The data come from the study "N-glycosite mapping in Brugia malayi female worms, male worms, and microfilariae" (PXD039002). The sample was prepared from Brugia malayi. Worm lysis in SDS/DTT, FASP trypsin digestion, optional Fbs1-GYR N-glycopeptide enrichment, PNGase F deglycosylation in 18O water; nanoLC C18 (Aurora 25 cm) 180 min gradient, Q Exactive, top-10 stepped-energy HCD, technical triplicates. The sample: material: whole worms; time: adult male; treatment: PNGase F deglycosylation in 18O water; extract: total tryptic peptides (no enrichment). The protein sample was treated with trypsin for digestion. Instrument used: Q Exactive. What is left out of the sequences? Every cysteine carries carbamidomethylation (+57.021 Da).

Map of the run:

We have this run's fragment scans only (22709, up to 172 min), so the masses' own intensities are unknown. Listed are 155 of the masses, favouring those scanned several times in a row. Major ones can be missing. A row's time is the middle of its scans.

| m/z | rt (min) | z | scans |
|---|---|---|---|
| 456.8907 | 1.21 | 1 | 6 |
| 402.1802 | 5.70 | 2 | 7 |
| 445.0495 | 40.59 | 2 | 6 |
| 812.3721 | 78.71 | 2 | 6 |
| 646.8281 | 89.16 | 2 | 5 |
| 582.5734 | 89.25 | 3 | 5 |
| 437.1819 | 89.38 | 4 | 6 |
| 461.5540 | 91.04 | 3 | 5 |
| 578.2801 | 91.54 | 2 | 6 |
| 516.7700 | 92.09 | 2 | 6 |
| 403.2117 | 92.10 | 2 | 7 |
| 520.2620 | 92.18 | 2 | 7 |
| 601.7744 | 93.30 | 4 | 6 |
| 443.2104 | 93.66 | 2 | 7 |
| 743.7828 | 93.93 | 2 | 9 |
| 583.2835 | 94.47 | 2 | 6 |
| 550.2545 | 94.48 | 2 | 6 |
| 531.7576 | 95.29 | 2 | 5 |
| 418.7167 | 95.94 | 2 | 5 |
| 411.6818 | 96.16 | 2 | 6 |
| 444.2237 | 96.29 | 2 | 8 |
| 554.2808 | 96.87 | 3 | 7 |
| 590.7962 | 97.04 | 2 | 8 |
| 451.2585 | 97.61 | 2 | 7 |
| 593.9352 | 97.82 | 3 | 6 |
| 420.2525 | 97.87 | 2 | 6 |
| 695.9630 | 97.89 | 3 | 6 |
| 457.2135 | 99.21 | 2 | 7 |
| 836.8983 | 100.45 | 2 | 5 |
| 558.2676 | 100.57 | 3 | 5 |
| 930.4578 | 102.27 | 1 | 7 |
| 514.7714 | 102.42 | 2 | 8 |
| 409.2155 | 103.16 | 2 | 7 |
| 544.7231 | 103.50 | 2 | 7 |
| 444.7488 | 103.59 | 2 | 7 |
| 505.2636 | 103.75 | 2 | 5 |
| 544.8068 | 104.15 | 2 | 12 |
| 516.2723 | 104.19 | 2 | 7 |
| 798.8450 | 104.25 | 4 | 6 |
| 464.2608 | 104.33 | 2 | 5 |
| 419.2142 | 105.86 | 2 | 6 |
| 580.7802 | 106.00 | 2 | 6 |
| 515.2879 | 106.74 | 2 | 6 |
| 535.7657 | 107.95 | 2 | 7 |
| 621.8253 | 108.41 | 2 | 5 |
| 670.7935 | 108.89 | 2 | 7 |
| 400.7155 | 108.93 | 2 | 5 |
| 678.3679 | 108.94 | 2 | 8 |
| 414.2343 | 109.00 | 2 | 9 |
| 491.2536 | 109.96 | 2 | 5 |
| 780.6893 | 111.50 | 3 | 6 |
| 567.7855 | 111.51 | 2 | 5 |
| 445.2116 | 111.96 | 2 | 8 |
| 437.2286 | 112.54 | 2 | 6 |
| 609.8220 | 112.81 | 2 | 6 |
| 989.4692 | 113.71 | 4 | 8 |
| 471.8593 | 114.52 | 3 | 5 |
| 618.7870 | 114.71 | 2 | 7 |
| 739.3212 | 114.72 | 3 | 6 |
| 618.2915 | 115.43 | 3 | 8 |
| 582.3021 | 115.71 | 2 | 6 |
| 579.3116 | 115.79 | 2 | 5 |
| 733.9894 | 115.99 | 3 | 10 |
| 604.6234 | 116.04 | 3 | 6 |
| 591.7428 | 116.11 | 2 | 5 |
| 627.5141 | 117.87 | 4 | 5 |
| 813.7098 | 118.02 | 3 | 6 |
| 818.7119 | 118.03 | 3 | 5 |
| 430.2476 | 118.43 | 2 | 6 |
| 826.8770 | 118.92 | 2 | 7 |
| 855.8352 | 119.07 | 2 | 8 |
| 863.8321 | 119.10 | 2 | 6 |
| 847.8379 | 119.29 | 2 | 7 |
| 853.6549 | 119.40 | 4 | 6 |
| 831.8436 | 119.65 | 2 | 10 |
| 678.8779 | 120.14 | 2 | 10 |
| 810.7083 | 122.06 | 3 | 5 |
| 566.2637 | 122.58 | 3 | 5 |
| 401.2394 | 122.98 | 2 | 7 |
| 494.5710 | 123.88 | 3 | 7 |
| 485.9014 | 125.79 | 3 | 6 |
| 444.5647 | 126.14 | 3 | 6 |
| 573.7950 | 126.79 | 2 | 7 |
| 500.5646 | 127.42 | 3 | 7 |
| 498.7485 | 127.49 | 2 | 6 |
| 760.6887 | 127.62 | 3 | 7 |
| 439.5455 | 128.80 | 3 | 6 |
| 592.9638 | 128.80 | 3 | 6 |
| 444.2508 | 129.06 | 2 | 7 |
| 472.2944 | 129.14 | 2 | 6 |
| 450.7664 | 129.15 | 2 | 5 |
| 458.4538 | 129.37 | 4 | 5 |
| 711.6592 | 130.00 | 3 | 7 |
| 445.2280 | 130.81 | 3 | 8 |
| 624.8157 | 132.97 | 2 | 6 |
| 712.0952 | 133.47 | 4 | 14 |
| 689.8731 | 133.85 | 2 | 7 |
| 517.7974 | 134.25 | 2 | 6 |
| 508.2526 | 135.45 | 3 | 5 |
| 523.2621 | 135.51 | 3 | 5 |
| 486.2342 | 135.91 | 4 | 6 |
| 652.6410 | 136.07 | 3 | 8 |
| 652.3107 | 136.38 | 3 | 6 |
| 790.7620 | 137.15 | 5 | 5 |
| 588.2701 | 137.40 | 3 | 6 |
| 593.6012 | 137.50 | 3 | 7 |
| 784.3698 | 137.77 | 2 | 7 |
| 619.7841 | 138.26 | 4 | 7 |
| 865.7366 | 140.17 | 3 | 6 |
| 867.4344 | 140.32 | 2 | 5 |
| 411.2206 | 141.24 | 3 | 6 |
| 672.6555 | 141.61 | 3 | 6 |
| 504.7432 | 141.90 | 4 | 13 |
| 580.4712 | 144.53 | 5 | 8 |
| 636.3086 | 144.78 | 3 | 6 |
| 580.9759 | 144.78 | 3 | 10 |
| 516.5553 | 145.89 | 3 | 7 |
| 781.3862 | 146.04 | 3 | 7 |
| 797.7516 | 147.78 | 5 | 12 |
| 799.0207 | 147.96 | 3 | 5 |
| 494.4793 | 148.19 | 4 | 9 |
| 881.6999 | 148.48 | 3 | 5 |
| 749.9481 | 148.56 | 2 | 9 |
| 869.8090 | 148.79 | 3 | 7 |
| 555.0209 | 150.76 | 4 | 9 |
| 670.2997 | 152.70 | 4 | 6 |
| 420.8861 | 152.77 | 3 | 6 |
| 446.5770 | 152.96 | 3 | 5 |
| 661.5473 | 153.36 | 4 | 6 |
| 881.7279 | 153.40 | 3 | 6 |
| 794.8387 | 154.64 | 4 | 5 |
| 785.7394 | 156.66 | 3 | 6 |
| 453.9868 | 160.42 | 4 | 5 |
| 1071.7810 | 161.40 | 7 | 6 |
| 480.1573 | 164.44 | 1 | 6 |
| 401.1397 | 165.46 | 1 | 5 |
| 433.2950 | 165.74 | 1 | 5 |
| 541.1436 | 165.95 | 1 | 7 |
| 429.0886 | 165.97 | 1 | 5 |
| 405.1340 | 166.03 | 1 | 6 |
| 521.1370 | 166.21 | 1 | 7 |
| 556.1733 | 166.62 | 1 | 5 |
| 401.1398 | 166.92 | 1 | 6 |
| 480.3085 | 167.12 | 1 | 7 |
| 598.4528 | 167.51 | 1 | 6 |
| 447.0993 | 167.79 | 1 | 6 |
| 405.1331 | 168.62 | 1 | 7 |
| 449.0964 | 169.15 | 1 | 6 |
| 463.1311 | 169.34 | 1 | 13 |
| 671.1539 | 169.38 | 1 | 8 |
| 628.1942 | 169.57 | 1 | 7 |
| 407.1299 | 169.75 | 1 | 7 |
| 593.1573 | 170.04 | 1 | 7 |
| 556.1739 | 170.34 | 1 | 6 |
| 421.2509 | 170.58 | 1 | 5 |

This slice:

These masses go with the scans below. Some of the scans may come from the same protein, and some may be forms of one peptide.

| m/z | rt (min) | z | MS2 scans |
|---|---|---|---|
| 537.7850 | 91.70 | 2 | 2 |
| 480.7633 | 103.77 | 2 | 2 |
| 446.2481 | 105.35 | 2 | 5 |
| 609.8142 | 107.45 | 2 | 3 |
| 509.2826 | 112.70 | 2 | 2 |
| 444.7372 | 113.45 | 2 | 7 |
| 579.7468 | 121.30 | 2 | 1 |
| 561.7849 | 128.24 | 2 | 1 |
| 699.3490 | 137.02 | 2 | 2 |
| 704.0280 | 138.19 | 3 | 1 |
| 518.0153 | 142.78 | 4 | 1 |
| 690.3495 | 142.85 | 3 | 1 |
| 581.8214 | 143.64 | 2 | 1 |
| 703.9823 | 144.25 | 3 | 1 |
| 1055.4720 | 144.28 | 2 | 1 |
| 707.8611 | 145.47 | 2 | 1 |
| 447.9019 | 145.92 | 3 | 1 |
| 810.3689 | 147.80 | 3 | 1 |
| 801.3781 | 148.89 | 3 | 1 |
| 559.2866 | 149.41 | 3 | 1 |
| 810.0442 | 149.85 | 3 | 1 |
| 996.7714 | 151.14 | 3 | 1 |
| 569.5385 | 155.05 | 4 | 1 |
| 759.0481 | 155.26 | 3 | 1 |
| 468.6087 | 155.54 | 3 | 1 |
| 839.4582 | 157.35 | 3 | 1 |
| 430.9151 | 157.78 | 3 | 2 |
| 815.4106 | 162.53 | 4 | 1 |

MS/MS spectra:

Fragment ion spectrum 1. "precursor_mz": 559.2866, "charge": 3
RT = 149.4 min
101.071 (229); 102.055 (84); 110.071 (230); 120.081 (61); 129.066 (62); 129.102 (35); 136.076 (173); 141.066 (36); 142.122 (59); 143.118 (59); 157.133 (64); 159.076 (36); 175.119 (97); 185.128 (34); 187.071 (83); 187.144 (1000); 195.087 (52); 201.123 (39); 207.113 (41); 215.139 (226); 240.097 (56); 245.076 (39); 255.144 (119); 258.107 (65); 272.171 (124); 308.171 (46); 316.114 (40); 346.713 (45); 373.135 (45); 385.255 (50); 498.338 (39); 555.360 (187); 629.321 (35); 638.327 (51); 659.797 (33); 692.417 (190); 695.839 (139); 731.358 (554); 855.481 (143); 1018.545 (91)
Interpretation: TLADEQYYHGLLPR [99%]
Source protein: Tyrosine-protein kinase (Bm5610, A0A1P6C537)
Fragment ions: y1 +R = 175.119, y2 +P = 272.171, y3 +L = 385.255, y4 +L = 498.338, y5 +G = 555.360, y6 +H = 692.417, y6^2 = 346.713, y7 +Y = 855.481, y8 +Y = 1018.545, y10^2 +EQ = 638.327, y11^2 +D = 695.839, y12^2 +A = 731.358, b2 +TL = 215.139, y2-NH3 = 255.144, y10-H2O^2 = 629.321, a2 = 187.144, LA-CO internal = 157.133, AD-CO internal = 159.076, LA internal = 185.128, AD internal = 187.071, HG internal = 195.087, EQ-H2O internal = 240.097, DE internal = 245.076, EQ internal = 258.107, HGL internal = 308.171, ADE internal = 316.114, DEQ internal = 373.135, Imm-Q = 101.071, Imm-E = 102.055, Imm-H = 110.071, Imm-Y = 136.076

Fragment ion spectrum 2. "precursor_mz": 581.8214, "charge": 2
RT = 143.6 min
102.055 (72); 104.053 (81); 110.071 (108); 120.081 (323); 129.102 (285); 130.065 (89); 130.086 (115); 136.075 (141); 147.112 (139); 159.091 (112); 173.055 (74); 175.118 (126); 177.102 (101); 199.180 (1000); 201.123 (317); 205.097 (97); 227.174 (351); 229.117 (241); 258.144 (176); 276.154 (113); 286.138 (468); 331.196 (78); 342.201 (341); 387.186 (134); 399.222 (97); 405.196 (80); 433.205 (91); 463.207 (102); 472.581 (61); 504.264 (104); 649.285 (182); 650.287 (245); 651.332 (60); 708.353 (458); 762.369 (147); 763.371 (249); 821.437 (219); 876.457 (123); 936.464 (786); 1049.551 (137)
Interpretation: LLDIGFVEEK [99%]
Source protein: BMA-ALP-1 (Bma-alp-1, A0A4E9EU71)
Fragment ions: y1 +K = 147.112, y2 +E = 276.154, y3 +E = 405.196, y4 +V = 504.264, y5 +F = 651.332, y6 +G = 708.353, y7 +I = 821.437, y8 +D = 936.464, y9 +L = 1049.551, b2 +LL = 227.174, b3 +D = 342.201, y1-H2O = 129.102, y1-NH3 = 130.086, y2-H2O = 258.144, y3-H2O = 387.186, a2 = 199.180, GF-CO internal = 177.102, LD-CO internal = 201.123, GF internal = 205.097, LD internal = 229.117, DIGF internal = 433.205, Imm-E = 102.055, Imm-F = 120.081
Likely also present: DGLLLWCQR [z=2] - b2 = 173.055, y1 = 175.118, b3 = 286.138, b4 = 399.222, y3 = 463.207, y4 = 649.285, y5 = 762.369

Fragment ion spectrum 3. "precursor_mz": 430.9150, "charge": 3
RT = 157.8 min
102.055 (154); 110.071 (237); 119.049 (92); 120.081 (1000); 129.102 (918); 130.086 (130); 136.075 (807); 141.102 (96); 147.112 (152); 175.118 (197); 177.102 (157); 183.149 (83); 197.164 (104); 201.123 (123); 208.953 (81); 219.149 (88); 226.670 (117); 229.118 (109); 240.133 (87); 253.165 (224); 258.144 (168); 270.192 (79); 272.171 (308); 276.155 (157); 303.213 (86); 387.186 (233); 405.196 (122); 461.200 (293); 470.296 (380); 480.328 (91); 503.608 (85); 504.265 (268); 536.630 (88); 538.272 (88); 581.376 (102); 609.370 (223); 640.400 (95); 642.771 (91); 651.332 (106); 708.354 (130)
Relative to scan 2, this peptide measures about 128.09 Da heavier. Shared peaks include scan 2's y1, y2, y3, y4, y5 and y6. Moved by the same mass: scan 2's b3 to 470.296 (b4 here).
Interpretation: KLLDIGFVEEK [99%]
Source protein: BMA-ALP-1 (Bma-alp-1, A0A4E9EU71)
Fragment ions: y1 +K = 147.112, y2 +E = 276.155, y3 +E = 405.196, y4 +V = 504.265, y5 +F = 651.332, y6 +G = 708.354, b4 = 470.296, b6 +IG = 640.400, y1-H2O = 129.102, y1-NH3 = 130.086, y2-H2O = 258.144, y3-H2O = 387.186, Imm-E = 102.055, Imm-F = 120.081

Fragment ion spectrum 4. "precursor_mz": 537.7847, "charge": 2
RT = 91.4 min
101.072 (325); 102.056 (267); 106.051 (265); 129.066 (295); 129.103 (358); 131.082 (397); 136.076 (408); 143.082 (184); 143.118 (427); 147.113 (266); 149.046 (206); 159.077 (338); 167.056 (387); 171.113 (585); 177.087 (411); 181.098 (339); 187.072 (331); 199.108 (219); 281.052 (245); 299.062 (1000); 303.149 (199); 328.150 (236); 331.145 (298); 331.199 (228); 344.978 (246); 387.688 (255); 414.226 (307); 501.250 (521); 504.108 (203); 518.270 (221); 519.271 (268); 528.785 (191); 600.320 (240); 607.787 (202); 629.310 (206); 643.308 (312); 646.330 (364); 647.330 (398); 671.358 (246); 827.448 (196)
Interpretation: VACGIVAVGAAS [99%]
Source protein: Superoxide dismutase [Cu-Zn] (Bm13727, A0A0H5S192)
Fragment ions: y1 +S = 106.051, y2 +A = 177.087, b2 +VA = 171.113, b3 +C = 331.145, b5 +GI = 501.250, b6 +V = 600.320, b7 +A = 671.358, b9 +VG = 827.448, y2-H2O = 159.077, a2 = 143.118, a3 = 303.149, p-H2O^2 = 528.785

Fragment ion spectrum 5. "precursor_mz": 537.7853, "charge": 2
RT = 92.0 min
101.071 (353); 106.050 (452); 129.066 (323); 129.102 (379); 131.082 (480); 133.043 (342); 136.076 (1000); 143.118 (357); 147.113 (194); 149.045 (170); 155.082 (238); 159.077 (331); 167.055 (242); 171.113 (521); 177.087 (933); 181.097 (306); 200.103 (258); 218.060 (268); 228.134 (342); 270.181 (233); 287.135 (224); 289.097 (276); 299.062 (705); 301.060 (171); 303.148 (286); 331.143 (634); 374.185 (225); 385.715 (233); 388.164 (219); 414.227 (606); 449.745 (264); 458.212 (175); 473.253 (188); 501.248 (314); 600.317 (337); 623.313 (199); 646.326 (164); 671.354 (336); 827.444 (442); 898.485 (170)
Same precursor as scan 4. The peaks in common include that scan's b2, b3, b5, b6, b7, b9, y1 and y2.
Interpretation: VACGIVAVGAAS [99%]
Source protein: Superoxide dismutase [Cu-Zn] (Bm13727, A0A0H5S192)
Fragment ions: y1 +S = 106.050, y2 +A = 177.087, b2 +VA = 171.113, b3 +C = 331.143, b4 +G = 388.164, b5 +I = 501.248, b6 +V = 600.317, b7 +A = 671.354, b9 +VG = 827.444, b10 +A = 898.485, y2-H2O = 159.077, y4-H2O = 287.135, a2 = 143.118, a3 = 303.148, a5 = 473.253, GA-CO internal = 101.071, GA internal = 129.066, GAA internal = 200.103, CG internal = 218.060, AVG internal = 228.134, GIV internal = 270.181, ACG internal = 289.097, Imm-C(cam) = 133.043

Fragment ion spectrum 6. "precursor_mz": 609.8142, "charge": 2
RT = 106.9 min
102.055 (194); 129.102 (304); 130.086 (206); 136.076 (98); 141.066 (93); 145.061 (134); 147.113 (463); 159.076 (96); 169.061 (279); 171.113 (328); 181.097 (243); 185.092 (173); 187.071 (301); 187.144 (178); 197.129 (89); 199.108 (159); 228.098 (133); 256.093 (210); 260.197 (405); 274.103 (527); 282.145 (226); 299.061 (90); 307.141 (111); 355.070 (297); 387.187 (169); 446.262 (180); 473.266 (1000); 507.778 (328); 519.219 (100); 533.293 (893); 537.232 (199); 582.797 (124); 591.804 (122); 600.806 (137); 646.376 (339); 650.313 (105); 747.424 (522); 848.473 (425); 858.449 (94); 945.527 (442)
Interpretation: EGSPTTISGEIK [99%]
Source protein: Superoxide dismutase [Cu-Zn] (Bm13727, A0A0H5S192)
Fragment ions: y1 +K = 147.113, y2 +I = 260.197, y4 +GE = 446.262, y5 +S = 533.293, y6 +I = 646.376, y7 +T = 747.424, y8 +T = 848.473, y9 +P = 945.527, y9^2 = 473.266, b2 +EG = 187.071, b3 +S = 274.103, y1-H2O = 129.102, y1-NH3 = 130.086, y10-H2O^2 = 507.778, b2-H2O = 169.061, b3-H2O = 256.093, a1 = 102.055, a2 = 159.076, p-H2O^2 = 600.806, GS internal = 145.061, PT-CO internal = 171.113, PT-H2O internal = 181.097, SP internal = 185.092, PT internal = 199.108, SPTT internal = 387.187

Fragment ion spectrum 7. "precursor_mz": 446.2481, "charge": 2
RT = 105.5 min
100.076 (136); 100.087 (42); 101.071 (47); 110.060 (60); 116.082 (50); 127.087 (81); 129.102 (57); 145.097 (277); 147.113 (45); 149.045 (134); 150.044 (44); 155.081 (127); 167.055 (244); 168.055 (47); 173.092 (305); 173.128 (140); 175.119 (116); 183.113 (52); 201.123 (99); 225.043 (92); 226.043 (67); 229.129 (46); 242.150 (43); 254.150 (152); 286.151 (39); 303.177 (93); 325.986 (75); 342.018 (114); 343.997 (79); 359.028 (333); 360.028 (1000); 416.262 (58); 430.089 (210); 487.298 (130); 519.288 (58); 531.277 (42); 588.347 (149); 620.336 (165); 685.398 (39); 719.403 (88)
Interpretation: TAVTESKR [98%]
Source protein: Protein MON2 homolog (Bma-mon-2, A0A1P6BXA6)
Fragment ions: y1 +R = 175.119, y4 +ESK = 519.288, y5 +T = 620.336, y6 +V = 719.403, b2 +TA = 173.092, b2-H2O = 155.081, b3-H2O = 254.150, a2 = 145.097

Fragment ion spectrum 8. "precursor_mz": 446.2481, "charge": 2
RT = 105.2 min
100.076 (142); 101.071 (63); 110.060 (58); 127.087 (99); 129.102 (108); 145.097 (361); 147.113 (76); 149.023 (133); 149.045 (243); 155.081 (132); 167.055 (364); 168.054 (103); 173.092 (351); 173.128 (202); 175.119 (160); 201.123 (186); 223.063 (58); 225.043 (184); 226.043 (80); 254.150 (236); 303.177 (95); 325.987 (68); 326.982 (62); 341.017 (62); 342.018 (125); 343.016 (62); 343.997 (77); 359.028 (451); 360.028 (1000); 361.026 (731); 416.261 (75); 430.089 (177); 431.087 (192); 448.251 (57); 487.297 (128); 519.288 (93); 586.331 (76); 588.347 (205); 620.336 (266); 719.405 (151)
Same precursor as scan 7 and at about the same time. The peaks in common include scan 7's b2, y1, y4, y5 and y6.
Interpretation: TAVTESKR [98%]
Source protein: Protein MON2 homolog (Bma-mon-2, A0A1P6BXA6)
Fragment ions: y1 +R = 175.119, y4 +ESK = 519.288, y5 +T = 620.336, y6 +V = 719.405, b2 +TA = 173.092, b2-H2O = 155.081, b3-H2O = 254.150, a2 = 145.097

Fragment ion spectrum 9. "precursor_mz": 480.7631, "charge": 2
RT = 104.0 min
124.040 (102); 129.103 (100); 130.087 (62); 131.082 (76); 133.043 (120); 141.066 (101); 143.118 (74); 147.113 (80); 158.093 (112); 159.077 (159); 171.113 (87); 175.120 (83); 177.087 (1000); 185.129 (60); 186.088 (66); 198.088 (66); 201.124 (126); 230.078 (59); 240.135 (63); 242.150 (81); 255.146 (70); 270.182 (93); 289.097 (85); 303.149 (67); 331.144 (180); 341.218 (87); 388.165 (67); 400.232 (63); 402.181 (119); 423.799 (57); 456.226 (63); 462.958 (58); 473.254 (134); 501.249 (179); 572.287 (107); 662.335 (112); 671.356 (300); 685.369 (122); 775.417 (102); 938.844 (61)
Interpretation: VACGIVAISA [99%]
Source protein: a variant or close relative of Superoxide dismutase [Cu-Zn] (Bm13727, A0A0H5S192)
Fragment ions: y2 +SA = 177.087, b2 +VA = 171.113, b3 +C = 331.144, b4 +G = 388.165, b5 +I = 501.249, b7 +VA = 671.356, y2-H2O = 159.077, a2 = 143.118, a3 = 303.149, a5 = 473.254, AI internal = 185.129, IS internal = 201.124, GIV internal = 270.182, ACG internal = 289.097, GIVA internal = 341.218, ACGI internal = 402.181, Imm-C(cam) = 133.043

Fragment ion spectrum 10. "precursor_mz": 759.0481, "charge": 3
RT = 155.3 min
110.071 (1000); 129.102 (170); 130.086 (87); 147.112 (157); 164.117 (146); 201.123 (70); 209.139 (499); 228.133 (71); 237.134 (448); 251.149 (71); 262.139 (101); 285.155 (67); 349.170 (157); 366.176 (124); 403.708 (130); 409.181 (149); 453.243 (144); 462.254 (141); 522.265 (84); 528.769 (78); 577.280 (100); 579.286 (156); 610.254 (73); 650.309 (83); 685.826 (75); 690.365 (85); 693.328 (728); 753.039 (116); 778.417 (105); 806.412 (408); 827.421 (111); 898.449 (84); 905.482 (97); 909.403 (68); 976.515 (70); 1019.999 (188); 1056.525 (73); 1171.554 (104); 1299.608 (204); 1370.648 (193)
Interpretation: HVGDLGNIVAGADGTAHIDISDK [99%]
Source protein: Superoxide dismutase [Cu-Zn] (Bm13727, A0A0H5S192)
Fragment ions: y1 +K = 147.112, y2 +D = 262.139, y3 +S = 349.170, y4 +I = 462.254, y5 +D = 577.280, y6 +I = 690.365, y7 +H = 827.421, y10 +GTA = 1056.525, y10^2 = 528.769, y11 +D = 1171.554, y13 +GA = 1299.608, y13^2 = 650.309, y14 +A = 1370.648, y14^2 = 685.826, y21^2 = 1019.999, b2 +HV = 237.134, b4 +GD = 409.181, b5 +L = 522.265, b6 +G = 579.286, b7 +N = 693.328, b8 +I = 806.412, b8^2 = 403.708, b9 +V = 905.482, b9^2 = 453.243, b10 +A = 976.515, y1-H2O = 129.102, y1-NH3 = 130.086, a2 = 209.139, a8 = 778.417, p-H2O^3 = 753.039, IS internal = 201.123, NI internal = 228.133, HI internal = 251.149, LGN internal = 285.155, HID internal = 366.176, Imm-H = 110.071

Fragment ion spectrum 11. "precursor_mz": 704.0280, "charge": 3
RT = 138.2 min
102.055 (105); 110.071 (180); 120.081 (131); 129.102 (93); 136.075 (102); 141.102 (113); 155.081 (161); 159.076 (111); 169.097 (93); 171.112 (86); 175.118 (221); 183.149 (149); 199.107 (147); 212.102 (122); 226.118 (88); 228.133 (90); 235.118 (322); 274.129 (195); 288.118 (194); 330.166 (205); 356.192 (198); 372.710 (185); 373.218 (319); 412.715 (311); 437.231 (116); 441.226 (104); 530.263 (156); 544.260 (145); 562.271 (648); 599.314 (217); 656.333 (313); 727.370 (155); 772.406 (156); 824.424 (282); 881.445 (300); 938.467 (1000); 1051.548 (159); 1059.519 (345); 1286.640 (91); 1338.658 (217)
Interpretation: HPGGVNPITGEIGGPAGPEPTR [99%]
Source protein: Succinate dehydrogenase assembly factor 4, mitochondrial (Bm6139, A0A0I9N7F4)
Fragment ions: y1 +R = 175.118, y3 +PT = 373.218, y5 +PE = 599.314, y6 +G = 656.333, y7 +A = 727.370, y8 +P = 824.424, y8^2 = 412.715, y9 +G = 881.445, y9^2 = 441.226, y10 +G = 938.467, y11 +I = 1051.548, y14 +TGE = 1338.658, b2 +HP = 235.118, b6 = 562.271, b7^2 +P = 330.166, b8 +I = 772.406, b9^2 +T = 437.231, b11 +GE = 1059.519, b11^2 = 530.263, b14 +IGG = 1286.640, y3-NH3 = 356.192, b3-H2O = 274.129, b6-H2O = 544.260, PA-CO internal = 141.102, PG internal = 155.081, TG internal = 159.076, PA internal = 169.097, IG internal = 171.112, PT internal = 199.107, NP internal = 212.102, GPA internal = 226.118, IGG internal = 228.133, TGE internal = 288.118, Imm-E = 102.055, Imm-H = 110.071

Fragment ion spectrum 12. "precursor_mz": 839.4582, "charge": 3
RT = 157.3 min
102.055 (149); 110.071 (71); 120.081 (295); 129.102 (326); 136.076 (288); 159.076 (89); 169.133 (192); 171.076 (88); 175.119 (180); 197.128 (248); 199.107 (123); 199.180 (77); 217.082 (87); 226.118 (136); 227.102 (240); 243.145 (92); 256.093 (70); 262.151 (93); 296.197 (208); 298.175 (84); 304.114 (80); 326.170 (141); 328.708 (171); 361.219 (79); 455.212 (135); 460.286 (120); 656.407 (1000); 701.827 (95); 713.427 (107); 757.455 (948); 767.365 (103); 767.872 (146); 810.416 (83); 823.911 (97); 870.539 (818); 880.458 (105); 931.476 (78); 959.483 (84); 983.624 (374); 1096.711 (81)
Interpretation: YNKPEVEVGTSSELLLTPVVVSR [90%]
Source protein: Actin-related protein 2/3 complex subunit 4 (Bma-arx-6, A0A5S6PHW0)
Fragment ions: y1 +R = 175.119, y2 +S = 262.151, y3 +V = 361.219, y4 +V = 460.286, y6 +PV = 656.407, y6^2 = 328.708, y7 +T = 757.455, y8 +L = 870.539, y9 +L = 983.624, y10 +L = 1096.711, b8 = 959.483, b15^2 = 823.911, b16^2 +L = 880.458, b13-H2O^2 = 701.827, GT internal = 159.076, PV-CO internal = 169.133, PV internal = 197.128, TP internal = 199.107, SE internal = 217.082, PE internal = 227.102, NK internal = 243.145, PVV internal = 296.197, TPV internal = 298.175, SSE internal = 304.114, PEV internal = 326.170, PEVE internal = 455.212, Imm-E = 102.055, Imm-Y = 136.076

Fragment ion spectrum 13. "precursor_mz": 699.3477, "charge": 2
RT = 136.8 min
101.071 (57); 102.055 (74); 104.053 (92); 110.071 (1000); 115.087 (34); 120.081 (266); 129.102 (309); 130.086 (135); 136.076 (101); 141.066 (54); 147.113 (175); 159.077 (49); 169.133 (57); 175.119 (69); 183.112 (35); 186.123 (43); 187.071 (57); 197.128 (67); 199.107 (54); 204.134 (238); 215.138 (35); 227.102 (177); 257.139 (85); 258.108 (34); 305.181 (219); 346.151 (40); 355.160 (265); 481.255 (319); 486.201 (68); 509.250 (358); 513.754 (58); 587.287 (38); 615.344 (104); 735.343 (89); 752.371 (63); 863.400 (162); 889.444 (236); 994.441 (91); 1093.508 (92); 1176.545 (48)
Interpretation: [-17.0265]-QLFHPEQMVTGK [99%]
Source protein: Tubulin alpha chain (Bm2748, A0A4E9EU60)
Fragment ions: y1 +K = 147.113, y2 +G = 204.134, y3 +T = 305.181, y8 = 889.444, y9^2 +H = 513.754, y10^2 +F = 587.287, b4 = 509.250, b6 +PE = 735.343, b7 +Q = 863.400, b8 +M = 994.441, b9 +V = 1093.508, y1-H2O = 129.102, y1-NH3 = 130.086, y2-H2O = 186.123, b3-NH3 = 355.160, b10-H2O = 1176.545, a2 = 197.128, a4 = 481.255, TG-H2O internal = 141.066, TG internal = 159.077, PE-CO internal = 199.107, PE internal = 227.102, EQ internal = 258.108, PEQM internal = 486.201, Imm-Q = 101.071, Imm-E = 102.055, Imm-M = 104.053, Imm-H = 110.071, Imm-F = 120.081

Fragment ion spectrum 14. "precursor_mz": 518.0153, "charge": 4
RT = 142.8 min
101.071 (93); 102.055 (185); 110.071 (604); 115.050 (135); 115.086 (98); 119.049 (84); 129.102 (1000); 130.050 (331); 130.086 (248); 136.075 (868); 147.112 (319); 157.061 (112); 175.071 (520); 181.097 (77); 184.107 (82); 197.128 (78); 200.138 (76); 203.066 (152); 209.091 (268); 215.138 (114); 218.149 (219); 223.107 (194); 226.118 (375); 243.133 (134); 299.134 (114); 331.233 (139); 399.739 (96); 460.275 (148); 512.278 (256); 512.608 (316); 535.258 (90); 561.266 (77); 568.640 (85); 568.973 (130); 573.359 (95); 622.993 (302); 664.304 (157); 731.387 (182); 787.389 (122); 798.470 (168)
Interpretation: DSYNKPSNVHEPQIELAK [99%]
Source protein: BMA-ALP-1 (Bma-alp-1, A0A4E9EU71)
Fragment ions: y1 +K = 147.112, y2 +A = 218.149, y3 +L = 331.233, y4 +E = 460.275, y5 +I = 573.359, y7 +PQ = 798.470, y7^2 = 399.739, y13^2 = 731.387, y15^3 +NK = 568.640, y16^3 +Y = 622.993, b2 +DS = 203.066, y1-H2O = 129.102, y1-NH3 = 130.086, y2-H2O = 200.138, a2 = 175.071, IE-CO internal = 215.138, PQ internal = 226.118, IE internal = 243.133, PSN internal = 299.134, PSNVH internal = 535.258, PSNVHE internal = 664.304, Imm-Q = 101.071, Imm-E = 102.055, Imm-H = 110.071, Imm-Y = 136.075, y15^3+i = 568.973

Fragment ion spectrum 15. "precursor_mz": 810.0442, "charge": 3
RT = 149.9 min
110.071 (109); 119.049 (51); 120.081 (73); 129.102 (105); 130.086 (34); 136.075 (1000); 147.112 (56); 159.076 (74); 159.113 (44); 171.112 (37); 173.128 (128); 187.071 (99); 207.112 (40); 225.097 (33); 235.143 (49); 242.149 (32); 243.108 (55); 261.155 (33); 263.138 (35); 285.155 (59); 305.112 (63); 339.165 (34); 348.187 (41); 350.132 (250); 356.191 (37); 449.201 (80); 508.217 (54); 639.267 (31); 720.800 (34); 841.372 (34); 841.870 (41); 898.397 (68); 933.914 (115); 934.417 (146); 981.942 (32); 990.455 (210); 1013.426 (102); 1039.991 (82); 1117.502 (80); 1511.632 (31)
Interpretation: DAYVLANGLAYCPDHFICSNK [99%]
Source protein: BMA-ALP-1 (Bma-alp-1, A0A4E9EU71)
Fragment ions: y1 +K = 147.112, y2 +N = 261.155, y3 +S = 348.187, y4 +C = 508.217, y9 = 1117.502, y10^2 +C = 639.267, y11^2 +Y = 720.800, y12 +A = 1511.632, y14^2 +GL = 841.372, y15^2 +N = 898.397, y16^2 +A = 933.914, y17^2 +L = 990.455, y18^2 +V = 1039.991, b2 +DA = 187.071, b3 +Y = 350.132, b4 +V = 449.201, y1-H2O = 129.102, y1-NH3 = 130.086, y17-NH3^2 = 981.942, a2 = 159.076, GL internal = 171.112, YV-CO internal = 235.143, GLA internal = 242.149, ANG internal = 243.108, YV internal = 263.138, NGL internal = 285.155, LANG internal = 356.191, Imm-H = 110.071, Imm-F = 120.081, Imm-Y = 136.075, y14^2+i = 841.870, y16^2+i = 934.417

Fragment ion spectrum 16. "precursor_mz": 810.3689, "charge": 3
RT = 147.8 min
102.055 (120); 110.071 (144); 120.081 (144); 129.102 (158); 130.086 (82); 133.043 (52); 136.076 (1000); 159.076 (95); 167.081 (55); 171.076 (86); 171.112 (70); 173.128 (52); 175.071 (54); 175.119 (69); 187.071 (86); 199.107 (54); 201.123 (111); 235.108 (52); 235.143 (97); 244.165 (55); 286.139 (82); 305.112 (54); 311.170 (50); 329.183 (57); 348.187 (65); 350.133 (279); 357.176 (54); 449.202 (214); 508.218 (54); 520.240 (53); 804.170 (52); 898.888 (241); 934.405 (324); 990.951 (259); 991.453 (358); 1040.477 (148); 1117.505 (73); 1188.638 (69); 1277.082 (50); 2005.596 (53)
Against scan 15, this peptide measures about 0.97 Da heavier. Shared peaks include scan 15's b2, b3, b4, y3, y4 and y9. Shifted by that mass, divided by the ion's charge: that scan's y15^2 to 898.888, y16^2 to 934.405, y17^2 to 990.951, y18^2 to 1040.477.
Interpretation: DAYVLAN[+0.9840]GLAYCPDHFICSNK [85%] / none of these [15%]
Source protein: BMA-ALP-1 (Bma-alp-1, A0A4E9EU71)
Fragment ions: y3 +SNK = 348.187, y4 +C = 508.218, y9 = 1117.505, y15^2 = 898.888, y16^2 +A = 934.405, y17^2 +L = 990.951, y18^2 +V = 1040.477, b2 +DA = 187.071, b3 +Y = 350.133, b4 +V = 449.202, y1-H2O = 129.102, y1-NH3 = 130.086, a2 = 159.076, GL internal = 171.112, AY internal = 235.108, N[+0.9840]GL internal = 286.139, LAN[+0.9840]G internal = 357.176, Imm-H = 110.071, Imm-F = 120.081, Imm-C(cam) = 133.043, Imm-Y = 136.076, y17^2+i = 991.453

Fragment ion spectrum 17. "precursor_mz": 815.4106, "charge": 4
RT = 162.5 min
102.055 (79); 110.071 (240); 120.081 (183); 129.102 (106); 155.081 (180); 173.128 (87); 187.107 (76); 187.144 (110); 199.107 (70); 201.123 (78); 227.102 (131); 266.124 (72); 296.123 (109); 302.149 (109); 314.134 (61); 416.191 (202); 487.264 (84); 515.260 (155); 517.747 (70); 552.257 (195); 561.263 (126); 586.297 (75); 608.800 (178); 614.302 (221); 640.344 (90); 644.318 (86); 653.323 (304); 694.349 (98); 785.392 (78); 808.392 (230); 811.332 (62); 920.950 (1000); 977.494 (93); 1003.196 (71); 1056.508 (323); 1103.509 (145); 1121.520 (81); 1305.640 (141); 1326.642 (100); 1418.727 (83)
Interpretation: VSLEHQNPESIAIPGFNVAAQPFGDHQEVK [90%]
Source protein: BMA-ALP-1 (Bma-alp-1, A0A4E9EU71)
Fragment ions: y5 = 640.344, y9 = 1056.508, y12 +AAQ = 1326.642, y17^2 = 920.950, y17^3 = 614.302, y18^2 +I = 977.494, y22^3 = 785.392, b2 +VS = 187.107, b6 = 694.349, b7 +N = 808.392, b9^2 +PE = 517.747, b10 +S = 1121.520, b10^2 = 561.263, b12 +IA = 1305.640, b12^2 = 653.323, b13 +I = 1418.727, y1-H2O = 129.102, b10-H2O = 1103.509, b10-H2O^2 = 552.257, b11-H2O^2 = 608.800, b12-H2O^2 = 644.318, PG internal = 155.081, SL-CO internal = 173.128, PE-CO internal = 199.107, SL internal = 201.123, PE internal = 227.102, HQ internal = 266.124, PES-H2O internal = 296.123, PGF internal = 302.149, PES internal = 314.134, PGFN internal = 416.191, PGFNV internal = 515.260, PGFNVA internal = 586.297, Imm-E = 102.055, Imm-H = 110.071, Imm-F = 120.081

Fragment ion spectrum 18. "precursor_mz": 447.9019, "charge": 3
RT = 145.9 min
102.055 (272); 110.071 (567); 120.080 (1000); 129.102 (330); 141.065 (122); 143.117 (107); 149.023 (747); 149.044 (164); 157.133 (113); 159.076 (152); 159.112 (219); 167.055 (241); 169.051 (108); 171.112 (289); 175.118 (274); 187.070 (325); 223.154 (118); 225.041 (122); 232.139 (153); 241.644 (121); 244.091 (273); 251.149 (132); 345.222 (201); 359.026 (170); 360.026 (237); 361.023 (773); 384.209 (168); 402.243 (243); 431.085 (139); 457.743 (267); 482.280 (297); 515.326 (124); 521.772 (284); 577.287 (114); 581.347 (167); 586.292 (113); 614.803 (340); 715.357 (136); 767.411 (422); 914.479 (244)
Interpretation: LGEGAFGEVHLGR [99%]
Source protein: Tyrosine-protein kinase (Bm5610, A0A1P6C537)
Fragment ions: y1 +R = 175.118, y2 +G = 232.139, y3 +L = 345.222, y4 +H = 482.280, y4^2 = 241.644, y5 +V = 581.347, y7 +GE = 767.411, y7^2 = 384.209, y8 +F = 914.479, y8^2 = 457.743, y10^2 +GA = 521.772, y11^2 +E = 586.292, y12^2 +G = 614.803, b2 +LG = 171.112, y11-H2O^2 = 577.287, a2 = 143.117, GE-CO internal = 159.076, GE internal = 187.070, HL-CO internal = 223.154, GEG internal = 244.091, HL internal = 251.149, Imm-E = 102.055, Imm-H = 110.071, Imm-F = 120.080

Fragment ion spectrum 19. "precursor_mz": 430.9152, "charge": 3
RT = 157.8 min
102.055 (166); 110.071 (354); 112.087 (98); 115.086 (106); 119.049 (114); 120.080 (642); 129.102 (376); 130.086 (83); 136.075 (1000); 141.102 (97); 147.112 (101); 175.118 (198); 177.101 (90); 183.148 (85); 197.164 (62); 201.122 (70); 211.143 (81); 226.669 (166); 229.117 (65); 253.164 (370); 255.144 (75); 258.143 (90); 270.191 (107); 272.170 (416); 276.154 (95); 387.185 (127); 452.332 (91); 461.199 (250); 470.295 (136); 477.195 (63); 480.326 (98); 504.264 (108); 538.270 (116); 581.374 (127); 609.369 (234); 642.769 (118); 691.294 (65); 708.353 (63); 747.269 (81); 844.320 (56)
Same precursor as scan 3 and at about the same time. The peaks in common include that scan's b4, y1, y2, y4 and y6.
Interpretation: KLLDIGFVEEK [99%]
Source protein: BMA-ALP-1 (Bma-alp-1, A0A4E9EU71)
Fragment ions: y1 +K = 147.112, y2 +E = 276.154, y4 +VE = 504.264, y6 +GF = 708.353, b4 = 470.295, y1-H2O = 129.102, y1-NH3 = 130.086, y2-H2O = 258.143, y3-H2O = 387.185, Imm-E = 102.055, Imm-F = 120.080

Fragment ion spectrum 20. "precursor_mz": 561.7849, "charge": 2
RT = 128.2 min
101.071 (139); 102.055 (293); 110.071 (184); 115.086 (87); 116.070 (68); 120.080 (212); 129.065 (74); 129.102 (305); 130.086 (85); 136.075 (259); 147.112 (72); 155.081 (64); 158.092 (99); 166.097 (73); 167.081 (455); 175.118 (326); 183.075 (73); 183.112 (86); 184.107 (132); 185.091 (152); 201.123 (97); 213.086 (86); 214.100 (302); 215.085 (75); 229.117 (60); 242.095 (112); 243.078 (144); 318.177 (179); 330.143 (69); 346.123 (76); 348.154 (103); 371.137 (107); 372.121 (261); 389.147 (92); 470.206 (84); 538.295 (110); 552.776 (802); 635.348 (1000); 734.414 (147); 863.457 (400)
Interpretation: QMEVPSYLR [99%]
Source protein: BMA-ALP-1 (Bma-alp-1, A0A4E9EU71)
Fragment ions: y1 +R = 175.118, y4 +SYL = 538.295, y5 +P = 635.348, y5^2 = 318.177, y6 +V = 734.414, y7 +E = 863.457, b3 +QME = 389.147, y1-NH3 = 158.092, b2-H2O = 242.095, b2-NH3 = 243.078, b3-H2O = 371.137, b3-NH3 = 372.121, b4-H2O = 470.206, a1 = 101.071, p-H2O^2 = 552.776, PS-H2O internal = 167.081, PS internal = 185.091, EV-CO internal = 201.123, EV internal = 229.117, PSY-H2O internal = 330.143, PSY internal = 348.154, Imm-E = 102.055, Imm-Y = 136.075

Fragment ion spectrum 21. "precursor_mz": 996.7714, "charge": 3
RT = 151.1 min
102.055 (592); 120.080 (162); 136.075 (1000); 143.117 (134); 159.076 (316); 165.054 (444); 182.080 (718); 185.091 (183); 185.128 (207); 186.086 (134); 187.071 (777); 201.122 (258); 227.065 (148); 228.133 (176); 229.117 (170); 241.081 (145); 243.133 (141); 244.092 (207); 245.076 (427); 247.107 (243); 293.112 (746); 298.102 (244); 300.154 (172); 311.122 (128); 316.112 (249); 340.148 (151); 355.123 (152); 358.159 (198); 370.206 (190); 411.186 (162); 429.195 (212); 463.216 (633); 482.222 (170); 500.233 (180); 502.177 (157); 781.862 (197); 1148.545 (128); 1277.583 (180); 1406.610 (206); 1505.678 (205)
Interpretation: EDLAALEKDYEEVGIDSLEGEGEGEEY [90%]
Source protein: Tubulin alpha chain (Bm2748, A0A4E9EU60)
Fragment ions: y1 +Y = 182.080, y2 +E = 311.122, b2 +ED = 245.076, b3 +L = 358.159, b4 +A = 429.195, b5 +A = 500.233, b10 = 1148.545, b11 +E = 1277.583, b14^2 +EVG = 781.862, y2-H2O = 293.112, b2-H2O = 227.065, b3-H2O = 340.148, b4-H2O = 411.186, b5-H2O = 482.222, a1 = 102.055, EG-CO internal = 159.076, LA internal = 185.128, EG internal = 187.071, SL internal = 201.122, DL internal = 229.117, LE internal = 243.133, GEG internal = 244.092, EGE-H2O internal = 298.102, DLA internal = 300.154, EGE internal = 316.112, Imm-Y = 136.075

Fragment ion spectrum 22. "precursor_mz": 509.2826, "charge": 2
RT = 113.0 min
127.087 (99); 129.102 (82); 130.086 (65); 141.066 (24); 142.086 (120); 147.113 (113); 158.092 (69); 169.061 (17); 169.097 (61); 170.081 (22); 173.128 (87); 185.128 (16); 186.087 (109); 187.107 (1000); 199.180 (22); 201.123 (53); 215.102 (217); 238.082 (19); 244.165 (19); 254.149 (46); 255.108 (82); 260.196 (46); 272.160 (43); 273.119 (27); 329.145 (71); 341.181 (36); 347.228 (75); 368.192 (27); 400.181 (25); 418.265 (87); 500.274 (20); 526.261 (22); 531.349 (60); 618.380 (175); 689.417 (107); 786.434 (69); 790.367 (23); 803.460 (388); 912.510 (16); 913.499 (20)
Interpretation: DVNASIASIK [99%]
Source protein: Tubulin alpha chain (Bm2748, A0A4E9EU60)
Fragment ions: y1 +K = 147.113, y2 +I = 260.196, y3 +S = 347.228, y4 +A = 418.265, y5 +I = 531.349, y6 +S = 618.380, y7 +A = 689.417, y8 +N = 803.460, b2 +DV = 215.102, b3 +N = 329.145, b4 +A = 400.181, y1-H2O = 129.102, y1-NH3 = 130.086, y8-NH3 = 786.434, a2 = 187.107, p-H2O^2 = 500.274, NA-CO internal = 158.092, SI-CO internal = 173.128, IA internal = 185.128, NA internal = 186.087, SI internal = 201.123, ASI-H2O internal = 254.149, NAS-H2O internal = 255.108, ASI internal = 272.160, NAS internal = 273.119

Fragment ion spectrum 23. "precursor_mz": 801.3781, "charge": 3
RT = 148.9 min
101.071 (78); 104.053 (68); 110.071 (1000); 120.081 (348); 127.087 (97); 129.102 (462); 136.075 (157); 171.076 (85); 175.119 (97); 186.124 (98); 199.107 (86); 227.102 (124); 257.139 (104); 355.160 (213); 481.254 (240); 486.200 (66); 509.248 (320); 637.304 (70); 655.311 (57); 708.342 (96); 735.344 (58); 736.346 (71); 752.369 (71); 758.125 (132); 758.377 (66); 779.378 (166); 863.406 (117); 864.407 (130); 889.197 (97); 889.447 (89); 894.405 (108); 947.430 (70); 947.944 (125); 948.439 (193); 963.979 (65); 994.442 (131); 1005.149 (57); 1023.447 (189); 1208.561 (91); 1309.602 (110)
Relative to scan 13, the neutral mass is about 1004.43 Da heavier. The peaks in common include that scan's b4, b6, b7 and b8. Moved by the same mass: that scan's y2 to 1208.561 (y11 here), y3 to 1309.602 (y12 here).
Interpretation: [-17.0265]-QLFHPEQMVTGKEDAANNYAR [99%]
Source protein: Tubulin alpha chain (Bm2748, A0A4E9EU60)
Fragment ions: y1 +R = 175.119, y5 = 637.304, y6 +A = 708.342, y7 +A = 779.378, y8 +D = 894.405, y9 +E = 1023.447, y11 +GK = 1208.561, y12 +T = 1309.602, y12^2 = 655.311, b4 = 509.248, b6 +PE = 735.344, b7 +Q = 863.406, b8 +M = 994.442, a4 = 481.254, GK internal = 186.124, PE-CO internal = 199.107, PE internal = 227.102, PEQ internal = 355.160, PEQM internal = 486.200, Imm-Q = 101.071, Imm-M = 104.053, Imm-H = 110.071, Imm-F = 120.081, Imm-Y = 136.075, b7+i = 864.407

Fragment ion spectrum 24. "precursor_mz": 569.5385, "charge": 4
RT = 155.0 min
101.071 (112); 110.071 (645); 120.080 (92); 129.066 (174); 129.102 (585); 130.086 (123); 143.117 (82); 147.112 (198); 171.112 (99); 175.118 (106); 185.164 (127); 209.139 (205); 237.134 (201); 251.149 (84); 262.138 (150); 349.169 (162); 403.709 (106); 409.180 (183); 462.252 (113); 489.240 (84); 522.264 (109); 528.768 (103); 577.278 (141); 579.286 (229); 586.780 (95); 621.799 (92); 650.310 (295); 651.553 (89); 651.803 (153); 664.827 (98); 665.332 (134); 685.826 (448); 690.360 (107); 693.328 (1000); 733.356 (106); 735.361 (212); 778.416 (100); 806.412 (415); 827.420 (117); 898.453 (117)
The same neutral mass as scan 10, at another charge and at about the same time. Shared peaks include that scan's y3, y4, y5, y6, y7, y10^2, y13^2 and y14^2.
Interpretation: HVGDLGNIVAGADGTAHIDISDK [99%]
Source protein: Superoxide dismutase [Cu-Zn] (Bm13727, A0A0H5S192)
Fragment ions: y1 +K = 147.112, y2 +D = 262.138, y3 +S = 349.169, y4 +I = 462.252, y5 +D = 577.278, y6 +I = 690.360, y7 +H = 827.420, y8 +A = 898.453, y10^2 +GT = 528.768, y12^2 +AD = 621.799, y13^2 +G = 650.310, y14^2 +A = 685.826, y15^2 +V = 735.361, b2 +HV = 237.134, b4 +GD = 409.180, b5 +L = 522.264, b6 +G = 579.286, b7 +N = 693.328, b8 +I = 806.412, b8^2 = 403.709, y1-H2O = 129.102, y1-NH3 = 130.086, a2 = 209.139, a7 = 665.332, a8 = 778.416, AG-CO internal = 101.071, AG internal = 129.066, LG-CO internal = 143.117, LG internal = 171.112, HI internal = 251.149, Imm-H = 110.071

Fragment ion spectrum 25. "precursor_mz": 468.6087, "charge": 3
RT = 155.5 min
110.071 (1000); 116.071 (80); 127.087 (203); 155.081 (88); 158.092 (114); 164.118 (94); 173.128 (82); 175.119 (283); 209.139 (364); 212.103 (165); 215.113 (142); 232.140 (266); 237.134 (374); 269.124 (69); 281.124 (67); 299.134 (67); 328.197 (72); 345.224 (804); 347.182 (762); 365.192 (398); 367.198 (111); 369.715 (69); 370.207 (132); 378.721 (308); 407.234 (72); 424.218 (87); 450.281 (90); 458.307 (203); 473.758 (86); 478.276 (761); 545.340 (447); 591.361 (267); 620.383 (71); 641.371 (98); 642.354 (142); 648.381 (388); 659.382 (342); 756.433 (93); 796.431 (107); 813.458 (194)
Interpretation: HVQLLGPNSIIGR [99%]
Source protein: Superoxide dismutase [Cu-Zn] (Bm13727, A0A0H5S192)
Fragment ions: y1 +R = 175.119, y2 +G = 232.140, y3 +I = 345.224, y4 +I = 458.307, y5 +S = 545.340, y6 +N = 659.382, y7 +P = 756.433, y7^2 = 378.721, y8 +G = 813.458, y8^2 = 407.234, b2 +HV = 237.134, b3 +Q = 365.192, b4 +L = 478.276, b5 +L = 591.361, b6 +G = 648.381, b9^2 +PNS = 473.758, y1-NH3 = 158.092, y2-NH3 = 215.113, y3-NH3 = 328.197, y6-H2O = 641.371, y6-NH3 = 642.354, y7-H2O^2 = 369.715, y7-NH3^2 = 370.207, y8-NH3 = 796.431, b3-H2O = 347.182, a2 = 209.139, a4 = 450.281, a6 = 620.383, GP-CO internal = 127.087, GP internal = 155.081, PN internal = 212.103, GPN internal = 269.124, PNS-H2O internal = 281.124, PNS internal = 299.134, Imm-H = 110.071

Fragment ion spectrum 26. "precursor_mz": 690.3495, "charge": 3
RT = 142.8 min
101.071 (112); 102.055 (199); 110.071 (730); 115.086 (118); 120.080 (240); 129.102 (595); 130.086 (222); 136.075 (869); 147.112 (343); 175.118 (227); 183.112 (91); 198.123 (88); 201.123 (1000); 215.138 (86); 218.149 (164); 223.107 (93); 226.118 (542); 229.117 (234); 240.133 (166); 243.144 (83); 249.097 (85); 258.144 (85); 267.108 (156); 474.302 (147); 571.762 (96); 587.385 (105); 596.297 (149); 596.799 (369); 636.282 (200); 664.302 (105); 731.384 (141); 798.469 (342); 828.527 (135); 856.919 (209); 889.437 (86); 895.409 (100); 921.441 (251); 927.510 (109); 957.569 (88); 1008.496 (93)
The same neutral mass as scan 14, in a different charge state and at about the same time. Shared peaks include scan 14's y1, y2, y7 and y13^2.
Interpretation: DSYNKPSNVHEPQIELAK [90%]
Source protein: BMA-ALP-1 (Bma-alp-1, A0A4E9EU71)
Fragment ions: y1 +K = 147.112, y2 +A = 218.149, y7 = 798.469, y8 +E = 927.510, y13^2 = 731.384, b10^2 = 571.762, b11^2 +E = 636.282, y1-H2O = 129.102, y1-NH3 = 130.086, y2-NH3 = 201.123, PQ-CO internal = 198.123, PQ internal = 226.118, NK internal = 243.144, HE-H2O internal = 249.097, HE internal = 267.108, PSNVHE internal = 664.302, Imm-Q = 101.071, Imm-E = 102.055, Imm-H = 110.071, Imm-Y = 136.075
Likely also present: DLEENNM[+15.9949]NHELQISVLR [z=3] - y1 = 175.118, b2 = 229.117, y4 = 474.302, y5 = 587.385, y7 = 828.527, y8 = 957.569

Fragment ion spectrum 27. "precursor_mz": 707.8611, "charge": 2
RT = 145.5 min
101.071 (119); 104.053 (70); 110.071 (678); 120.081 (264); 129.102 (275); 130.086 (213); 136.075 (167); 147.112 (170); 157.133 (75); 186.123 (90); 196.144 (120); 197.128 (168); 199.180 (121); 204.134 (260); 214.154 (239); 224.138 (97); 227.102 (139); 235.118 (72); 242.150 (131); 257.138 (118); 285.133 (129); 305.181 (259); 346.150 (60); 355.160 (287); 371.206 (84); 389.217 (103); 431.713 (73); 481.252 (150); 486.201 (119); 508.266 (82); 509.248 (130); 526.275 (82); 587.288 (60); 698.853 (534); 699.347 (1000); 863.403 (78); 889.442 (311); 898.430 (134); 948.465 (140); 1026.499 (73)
Relative to scan 13, the neutral mass is about 17.03 Da heavier. The peaks in common include that scan's y1, y2, y3, y8 and y10^2. Moved by the same mass: that scan's b4 to 526.275.
Interpretation: QLFHPEQMVTGK [99%]
Source protein: Tubulin alpha chain (Bm2748, A0A4E9EU60)
Fragment ions: y1 +K = 147.112, y2 +G = 204.134, y3 +T = 305.181, y8 = 889.442, y9 +H = 1026.499, y10^2 +F = 587.288, b2 +QL = 242.150, b3 +F = 389.217, b4 +H = 526.275, y1-H2O = 129.102, y1-NH3 = 130.086, y2-H2O = 186.123, b2-H2O = 224.138, b3-H2O = 371.206, b4-H2O = 508.266, b4-NH3 = 509.248, b7-NH3 = 863.403, b7-H2O^2 = 431.713, a1 = 101.071, a2 = 214.154, p-H2O^2 = 698.853, p-NH3^2 = 699.347, PE internal = 227.102, HP internal = 235.118, FH-CO internal = 257.138, FH internal = 285.133, PEQ internal = 355.160, PEQM internal = 486.201, Imm-M = 104.053, Imm-H = 110.071, Imm-F = 120.081

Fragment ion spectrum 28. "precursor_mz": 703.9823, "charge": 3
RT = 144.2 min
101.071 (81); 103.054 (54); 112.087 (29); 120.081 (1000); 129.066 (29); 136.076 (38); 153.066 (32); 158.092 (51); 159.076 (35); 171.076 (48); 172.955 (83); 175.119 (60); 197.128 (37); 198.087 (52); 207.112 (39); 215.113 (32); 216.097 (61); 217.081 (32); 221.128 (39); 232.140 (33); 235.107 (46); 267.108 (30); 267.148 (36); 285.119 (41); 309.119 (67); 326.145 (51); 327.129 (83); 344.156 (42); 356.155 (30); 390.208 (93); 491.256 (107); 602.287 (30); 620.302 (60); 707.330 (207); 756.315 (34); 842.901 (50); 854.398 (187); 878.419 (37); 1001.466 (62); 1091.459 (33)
Interpretation: QSQIDDSFSTFFSETGTGR [99%]
Source protein: Tubulin alpha chain (Bm2748, A0A4E9EU60)
Fragment ions: y1 +R = 175.119, y2 +G = 232.140, y4 +GT = 390.208, y5 +T = 491.256, y6 +E = 620.302, y7 +S = 707.330, y8 +F = 854.398, y9 +F = 1001.466, b2 +QS = 216.097, b3 +Q = 344.156, y1-NH3 = 158.092, y2-NH3 = 215.113, y6-H2O = 602.287, b2-H2O = 198.087, b3-H2O = 326.145, b3-NH3 = 327.129, b7-H2O = 756.315, b10-H2O = 1091.459, a1 = 101.071, TG internal = 159.076, SF-CO internal = 207.112, SE internal = 217.081, SF internal = 235.107, Imm-R-NH3 = 112.087, Imm-F = 120.081

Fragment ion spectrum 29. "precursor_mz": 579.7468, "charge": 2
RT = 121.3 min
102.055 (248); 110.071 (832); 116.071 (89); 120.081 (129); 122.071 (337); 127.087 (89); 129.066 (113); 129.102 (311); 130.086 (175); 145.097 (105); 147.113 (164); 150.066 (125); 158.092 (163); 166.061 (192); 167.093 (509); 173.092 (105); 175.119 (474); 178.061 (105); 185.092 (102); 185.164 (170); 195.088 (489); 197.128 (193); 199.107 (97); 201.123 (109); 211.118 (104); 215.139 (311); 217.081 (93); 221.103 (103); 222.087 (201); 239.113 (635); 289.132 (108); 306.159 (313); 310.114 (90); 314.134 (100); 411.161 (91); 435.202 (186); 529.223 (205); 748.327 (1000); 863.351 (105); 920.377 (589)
Interpretation: THGDPTDEMR [99%]
Source protein: a variant or close relative of Superoxide dismutase [Cu-Zn] (Bm13727, A0A0H5S192)
Fragment ions: y1 +R = 175.119, y2 +M = 306.159, y3 +E = 435.202, y6 +PTD = 748.327, y7 +D = 863.351, y8 +G = 920.377, y9^2 +H = 529.223, b2 +TH = 239.113, b4 +GD = 411.161, y1-NH3 = 158.092, y2-NH3 = 289.132, b2-H2O = 221.103, a2 = 211.118, HG-CO internal = 167.093, HG internal = 195.088, PT internal = 199.107, TD internal = 217.081, HGD internal = 310.114, DPT internal = 314.134, Imm-E = 102.055, Imm-H = 110.071

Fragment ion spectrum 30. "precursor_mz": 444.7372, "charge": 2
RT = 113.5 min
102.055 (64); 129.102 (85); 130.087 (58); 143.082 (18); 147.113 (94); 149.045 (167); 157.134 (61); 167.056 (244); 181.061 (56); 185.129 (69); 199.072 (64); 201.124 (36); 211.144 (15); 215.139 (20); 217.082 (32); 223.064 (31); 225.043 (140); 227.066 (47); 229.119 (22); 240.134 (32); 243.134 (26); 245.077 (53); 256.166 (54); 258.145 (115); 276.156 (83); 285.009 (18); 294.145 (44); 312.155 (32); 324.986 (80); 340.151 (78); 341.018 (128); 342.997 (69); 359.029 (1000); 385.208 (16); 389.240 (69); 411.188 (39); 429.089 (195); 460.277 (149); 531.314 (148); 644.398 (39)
Interpretation: EDLAALEK [99%]
Source protein: Tubulin alpha chain (Bm2748, A0A4E9EU60)
Fragment ions: y1 +K = 147.113, y2 +E = 276.156, y3 +L = 389.240, y4 +A = 460.277, y5 +A = 531.314, y6 +L = 644.398, b2 +ED = 245.077, y1-H2O = 129.102, y1-NH3 = 130.087, y2-H2O = 258.145, b2-H2O = 227.066, b3-H2O = 340.151, b4-H2O = 411.188, a1 = 102.055, a2 = 217.082, LAA internal = 256.166, AALE internal = 385.208

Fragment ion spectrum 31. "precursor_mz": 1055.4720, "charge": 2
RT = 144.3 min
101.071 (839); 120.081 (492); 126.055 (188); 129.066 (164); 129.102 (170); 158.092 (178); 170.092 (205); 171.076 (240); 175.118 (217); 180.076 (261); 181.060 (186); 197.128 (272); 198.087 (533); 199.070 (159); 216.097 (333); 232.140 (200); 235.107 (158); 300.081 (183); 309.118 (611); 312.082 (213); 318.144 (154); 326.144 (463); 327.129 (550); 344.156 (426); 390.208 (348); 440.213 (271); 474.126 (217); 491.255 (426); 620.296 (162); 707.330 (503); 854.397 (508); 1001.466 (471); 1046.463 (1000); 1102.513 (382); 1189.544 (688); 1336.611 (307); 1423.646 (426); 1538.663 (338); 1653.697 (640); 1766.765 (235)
The same neutral mass as scan 28, in a different charge state and at about the same time. Recurring here: scan 28's y1, y2, y4, y5, y6, y7, y8 and y9.
Interpretation: QSQIDDSFSTFFSETGTGR [99%]
Source protein: Tubulin alpha chain (Bm2748, A0A4E9EU60)
Fragment ions: y1 +R = 175.118, y2 +G = 232.140, y4 +GT = 390.208, y5 +T = 491.255, y6 +E = 620.296, y7 +S = 707.330, y8 +F = 854.397, y9 +F = 1001.466, y10 +T = 1102.513, y11 +S = 1189.544, y12 +F = 1336.611, y13 +S = 1423.646, y14 +D = 1538.663, y15 +D = 1653.697, y16 +I = 1766.765, b2 +QS = 216.097, b3 +Q = 344.156, y1-NH3 = 158.092, b2-H2O = 198.087, b2-NH3 = 199.070, b3-H2O = 326.144, b3-NH3 = 327.129, b4-NH3 = 440.213, a1 = 101.071, p-H2O^2 = 1046.463, SF internal = 235.107, Imm-F = 120.081

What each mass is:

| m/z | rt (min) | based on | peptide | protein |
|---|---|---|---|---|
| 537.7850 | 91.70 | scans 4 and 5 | VACGIVAVGAAS | Superoxide dismutase [Cu-Zn] (A0A0H5S192) |
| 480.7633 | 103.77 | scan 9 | VACGIVAISA | a variant or close relative of Superoxide dismutase [Cu-Zn] (A0A0H5S192) |
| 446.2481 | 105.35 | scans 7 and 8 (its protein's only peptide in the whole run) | TAVTESKR | Bma-mon-2 (rests on one peptide) |
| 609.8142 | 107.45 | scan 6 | EGSPTTISGEIK | Superoxide dismutase [Cu-Zn] (A0A0H5S192) |
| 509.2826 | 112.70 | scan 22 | DVNASIASIK | Tubulin alpha chain (A0A4E9EU60) |
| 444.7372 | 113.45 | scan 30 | EDLAALEK | Tubulin alpha chain (A0A4E9EU60) |
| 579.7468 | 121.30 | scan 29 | THGDPTDEMR | a variant or close relative of Superoxide dismutase [Cu-Zn] (A0A0H5S192) |
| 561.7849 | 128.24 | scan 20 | QMEVPSYLR | Bma-alp-1 |
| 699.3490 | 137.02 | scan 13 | [-17.0265]-QLFHPEQMVTGK | Tubulin alpha chain (A0A4E9EU60) |
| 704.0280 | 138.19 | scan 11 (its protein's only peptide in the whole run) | HPGGVNPITGEIGGPAGPEPTR | Succinate dehydrogenase assembly factor 4, mitochondrial (A0A0I9N7F4) (rests on one peptide) |
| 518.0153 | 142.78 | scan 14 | DSYNKPSNVHEPQIELAK | Bma-alp-1 |
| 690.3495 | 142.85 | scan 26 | DSYNKPSNVHEPQIELAK | Bma-alp-1 |
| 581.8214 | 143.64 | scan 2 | LLDIGFVEEK | Bma-alp-1 |
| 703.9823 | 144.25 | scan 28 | QSQIDDSFSTFFSETGTGR | Tubulin alpha chain (A0A4E9EU60) |
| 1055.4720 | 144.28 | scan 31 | QSQIDDSFSTFFSETGTGR | Tubulin alpha chain (A0A4E9EU60) |
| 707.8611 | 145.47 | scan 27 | QLFHPEQMVTGK | Tubulin alpha chain (A0A4E9EU60) |
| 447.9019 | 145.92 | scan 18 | LGEGAFGEVHLGR | Tyrosine-protein kinase (A0A1P6C537) |
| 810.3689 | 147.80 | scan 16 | DAYVLAN[+0.9840]GLAYCPDHFICSNK | Bma-alp-1 |
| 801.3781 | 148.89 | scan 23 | [-17.0265]-QLFHPEQMVTGKEDAANNYAR | Tubulin alpha chain (A0A4E9EU60) |
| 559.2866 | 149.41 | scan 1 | TLADEQYYHGLLPR | Tyrosine-protein kinase (A0A1P6C537) |
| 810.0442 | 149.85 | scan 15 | DAYVLANGLAYCPDHFICSNK | Bma-alp-1 |
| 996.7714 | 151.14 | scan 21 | EDLAALEKDYEEVGIDSLEGEGEGEEY | Tubulin alpha chain (A0A4E9EU60) |
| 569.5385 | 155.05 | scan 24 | HVGDLGNIVAGADGTAHIDISDK | Superoxide dismutase [Cu-Zn] (A0A0H5S192) |
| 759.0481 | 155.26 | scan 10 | HVGDLGNIVAGADGTAHIDISDK | Superoxide dismutase [Cu-Zn] (A0A0H5S192) |
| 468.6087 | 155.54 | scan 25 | HVQLLGPNSIIGR | Superoxide dismutase [Cu-Zn] (A0A0H5S192) |
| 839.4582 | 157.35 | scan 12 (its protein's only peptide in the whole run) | YNKPEVEVGTSSELLLTPVVVSR | Bma-arx-6 (rests on one peptide) |
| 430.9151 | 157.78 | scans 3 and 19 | KLLDIGFVEEK | Bma-alp-1 |
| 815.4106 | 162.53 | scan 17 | VSLEHQNPESIAIPGFNVAAQPFGDHQEVK | Bma-alp-1 |

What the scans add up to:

- Scans 1 and 18: 2 peptides of Tyrosine-protein kinase (Bm5610, A0A1P6C537). These scans cover residues 5-18 and 128-140 of its 426 residues.
- Scans 2, 3, 14, 15, 16, 17, 19, 20 and 26: 6 peptides of BMA-ALP-1 (Bma-alp-1, A0A4E9EU71). These scans cover residues 128-157, 194-202, 393-410, 434-454 and 459-469 of its 615 residues.
- Scans 4, 5, 6, 9, 10, 24, 25 and 29: 6 peptides of Superoxide dismutase [Cu-Zn] (Bm13727, A0A0H5S192) or of its close relatives.
- Scans 13, 21, 22, 23, 27, 28, 30 and 31: 6 peptides of Tubulin alpha chain (Bm2748, A0A4E9EU60). These scans cover residues 41-59, 84-104, 326-335 and 422-448 of its 448 residues.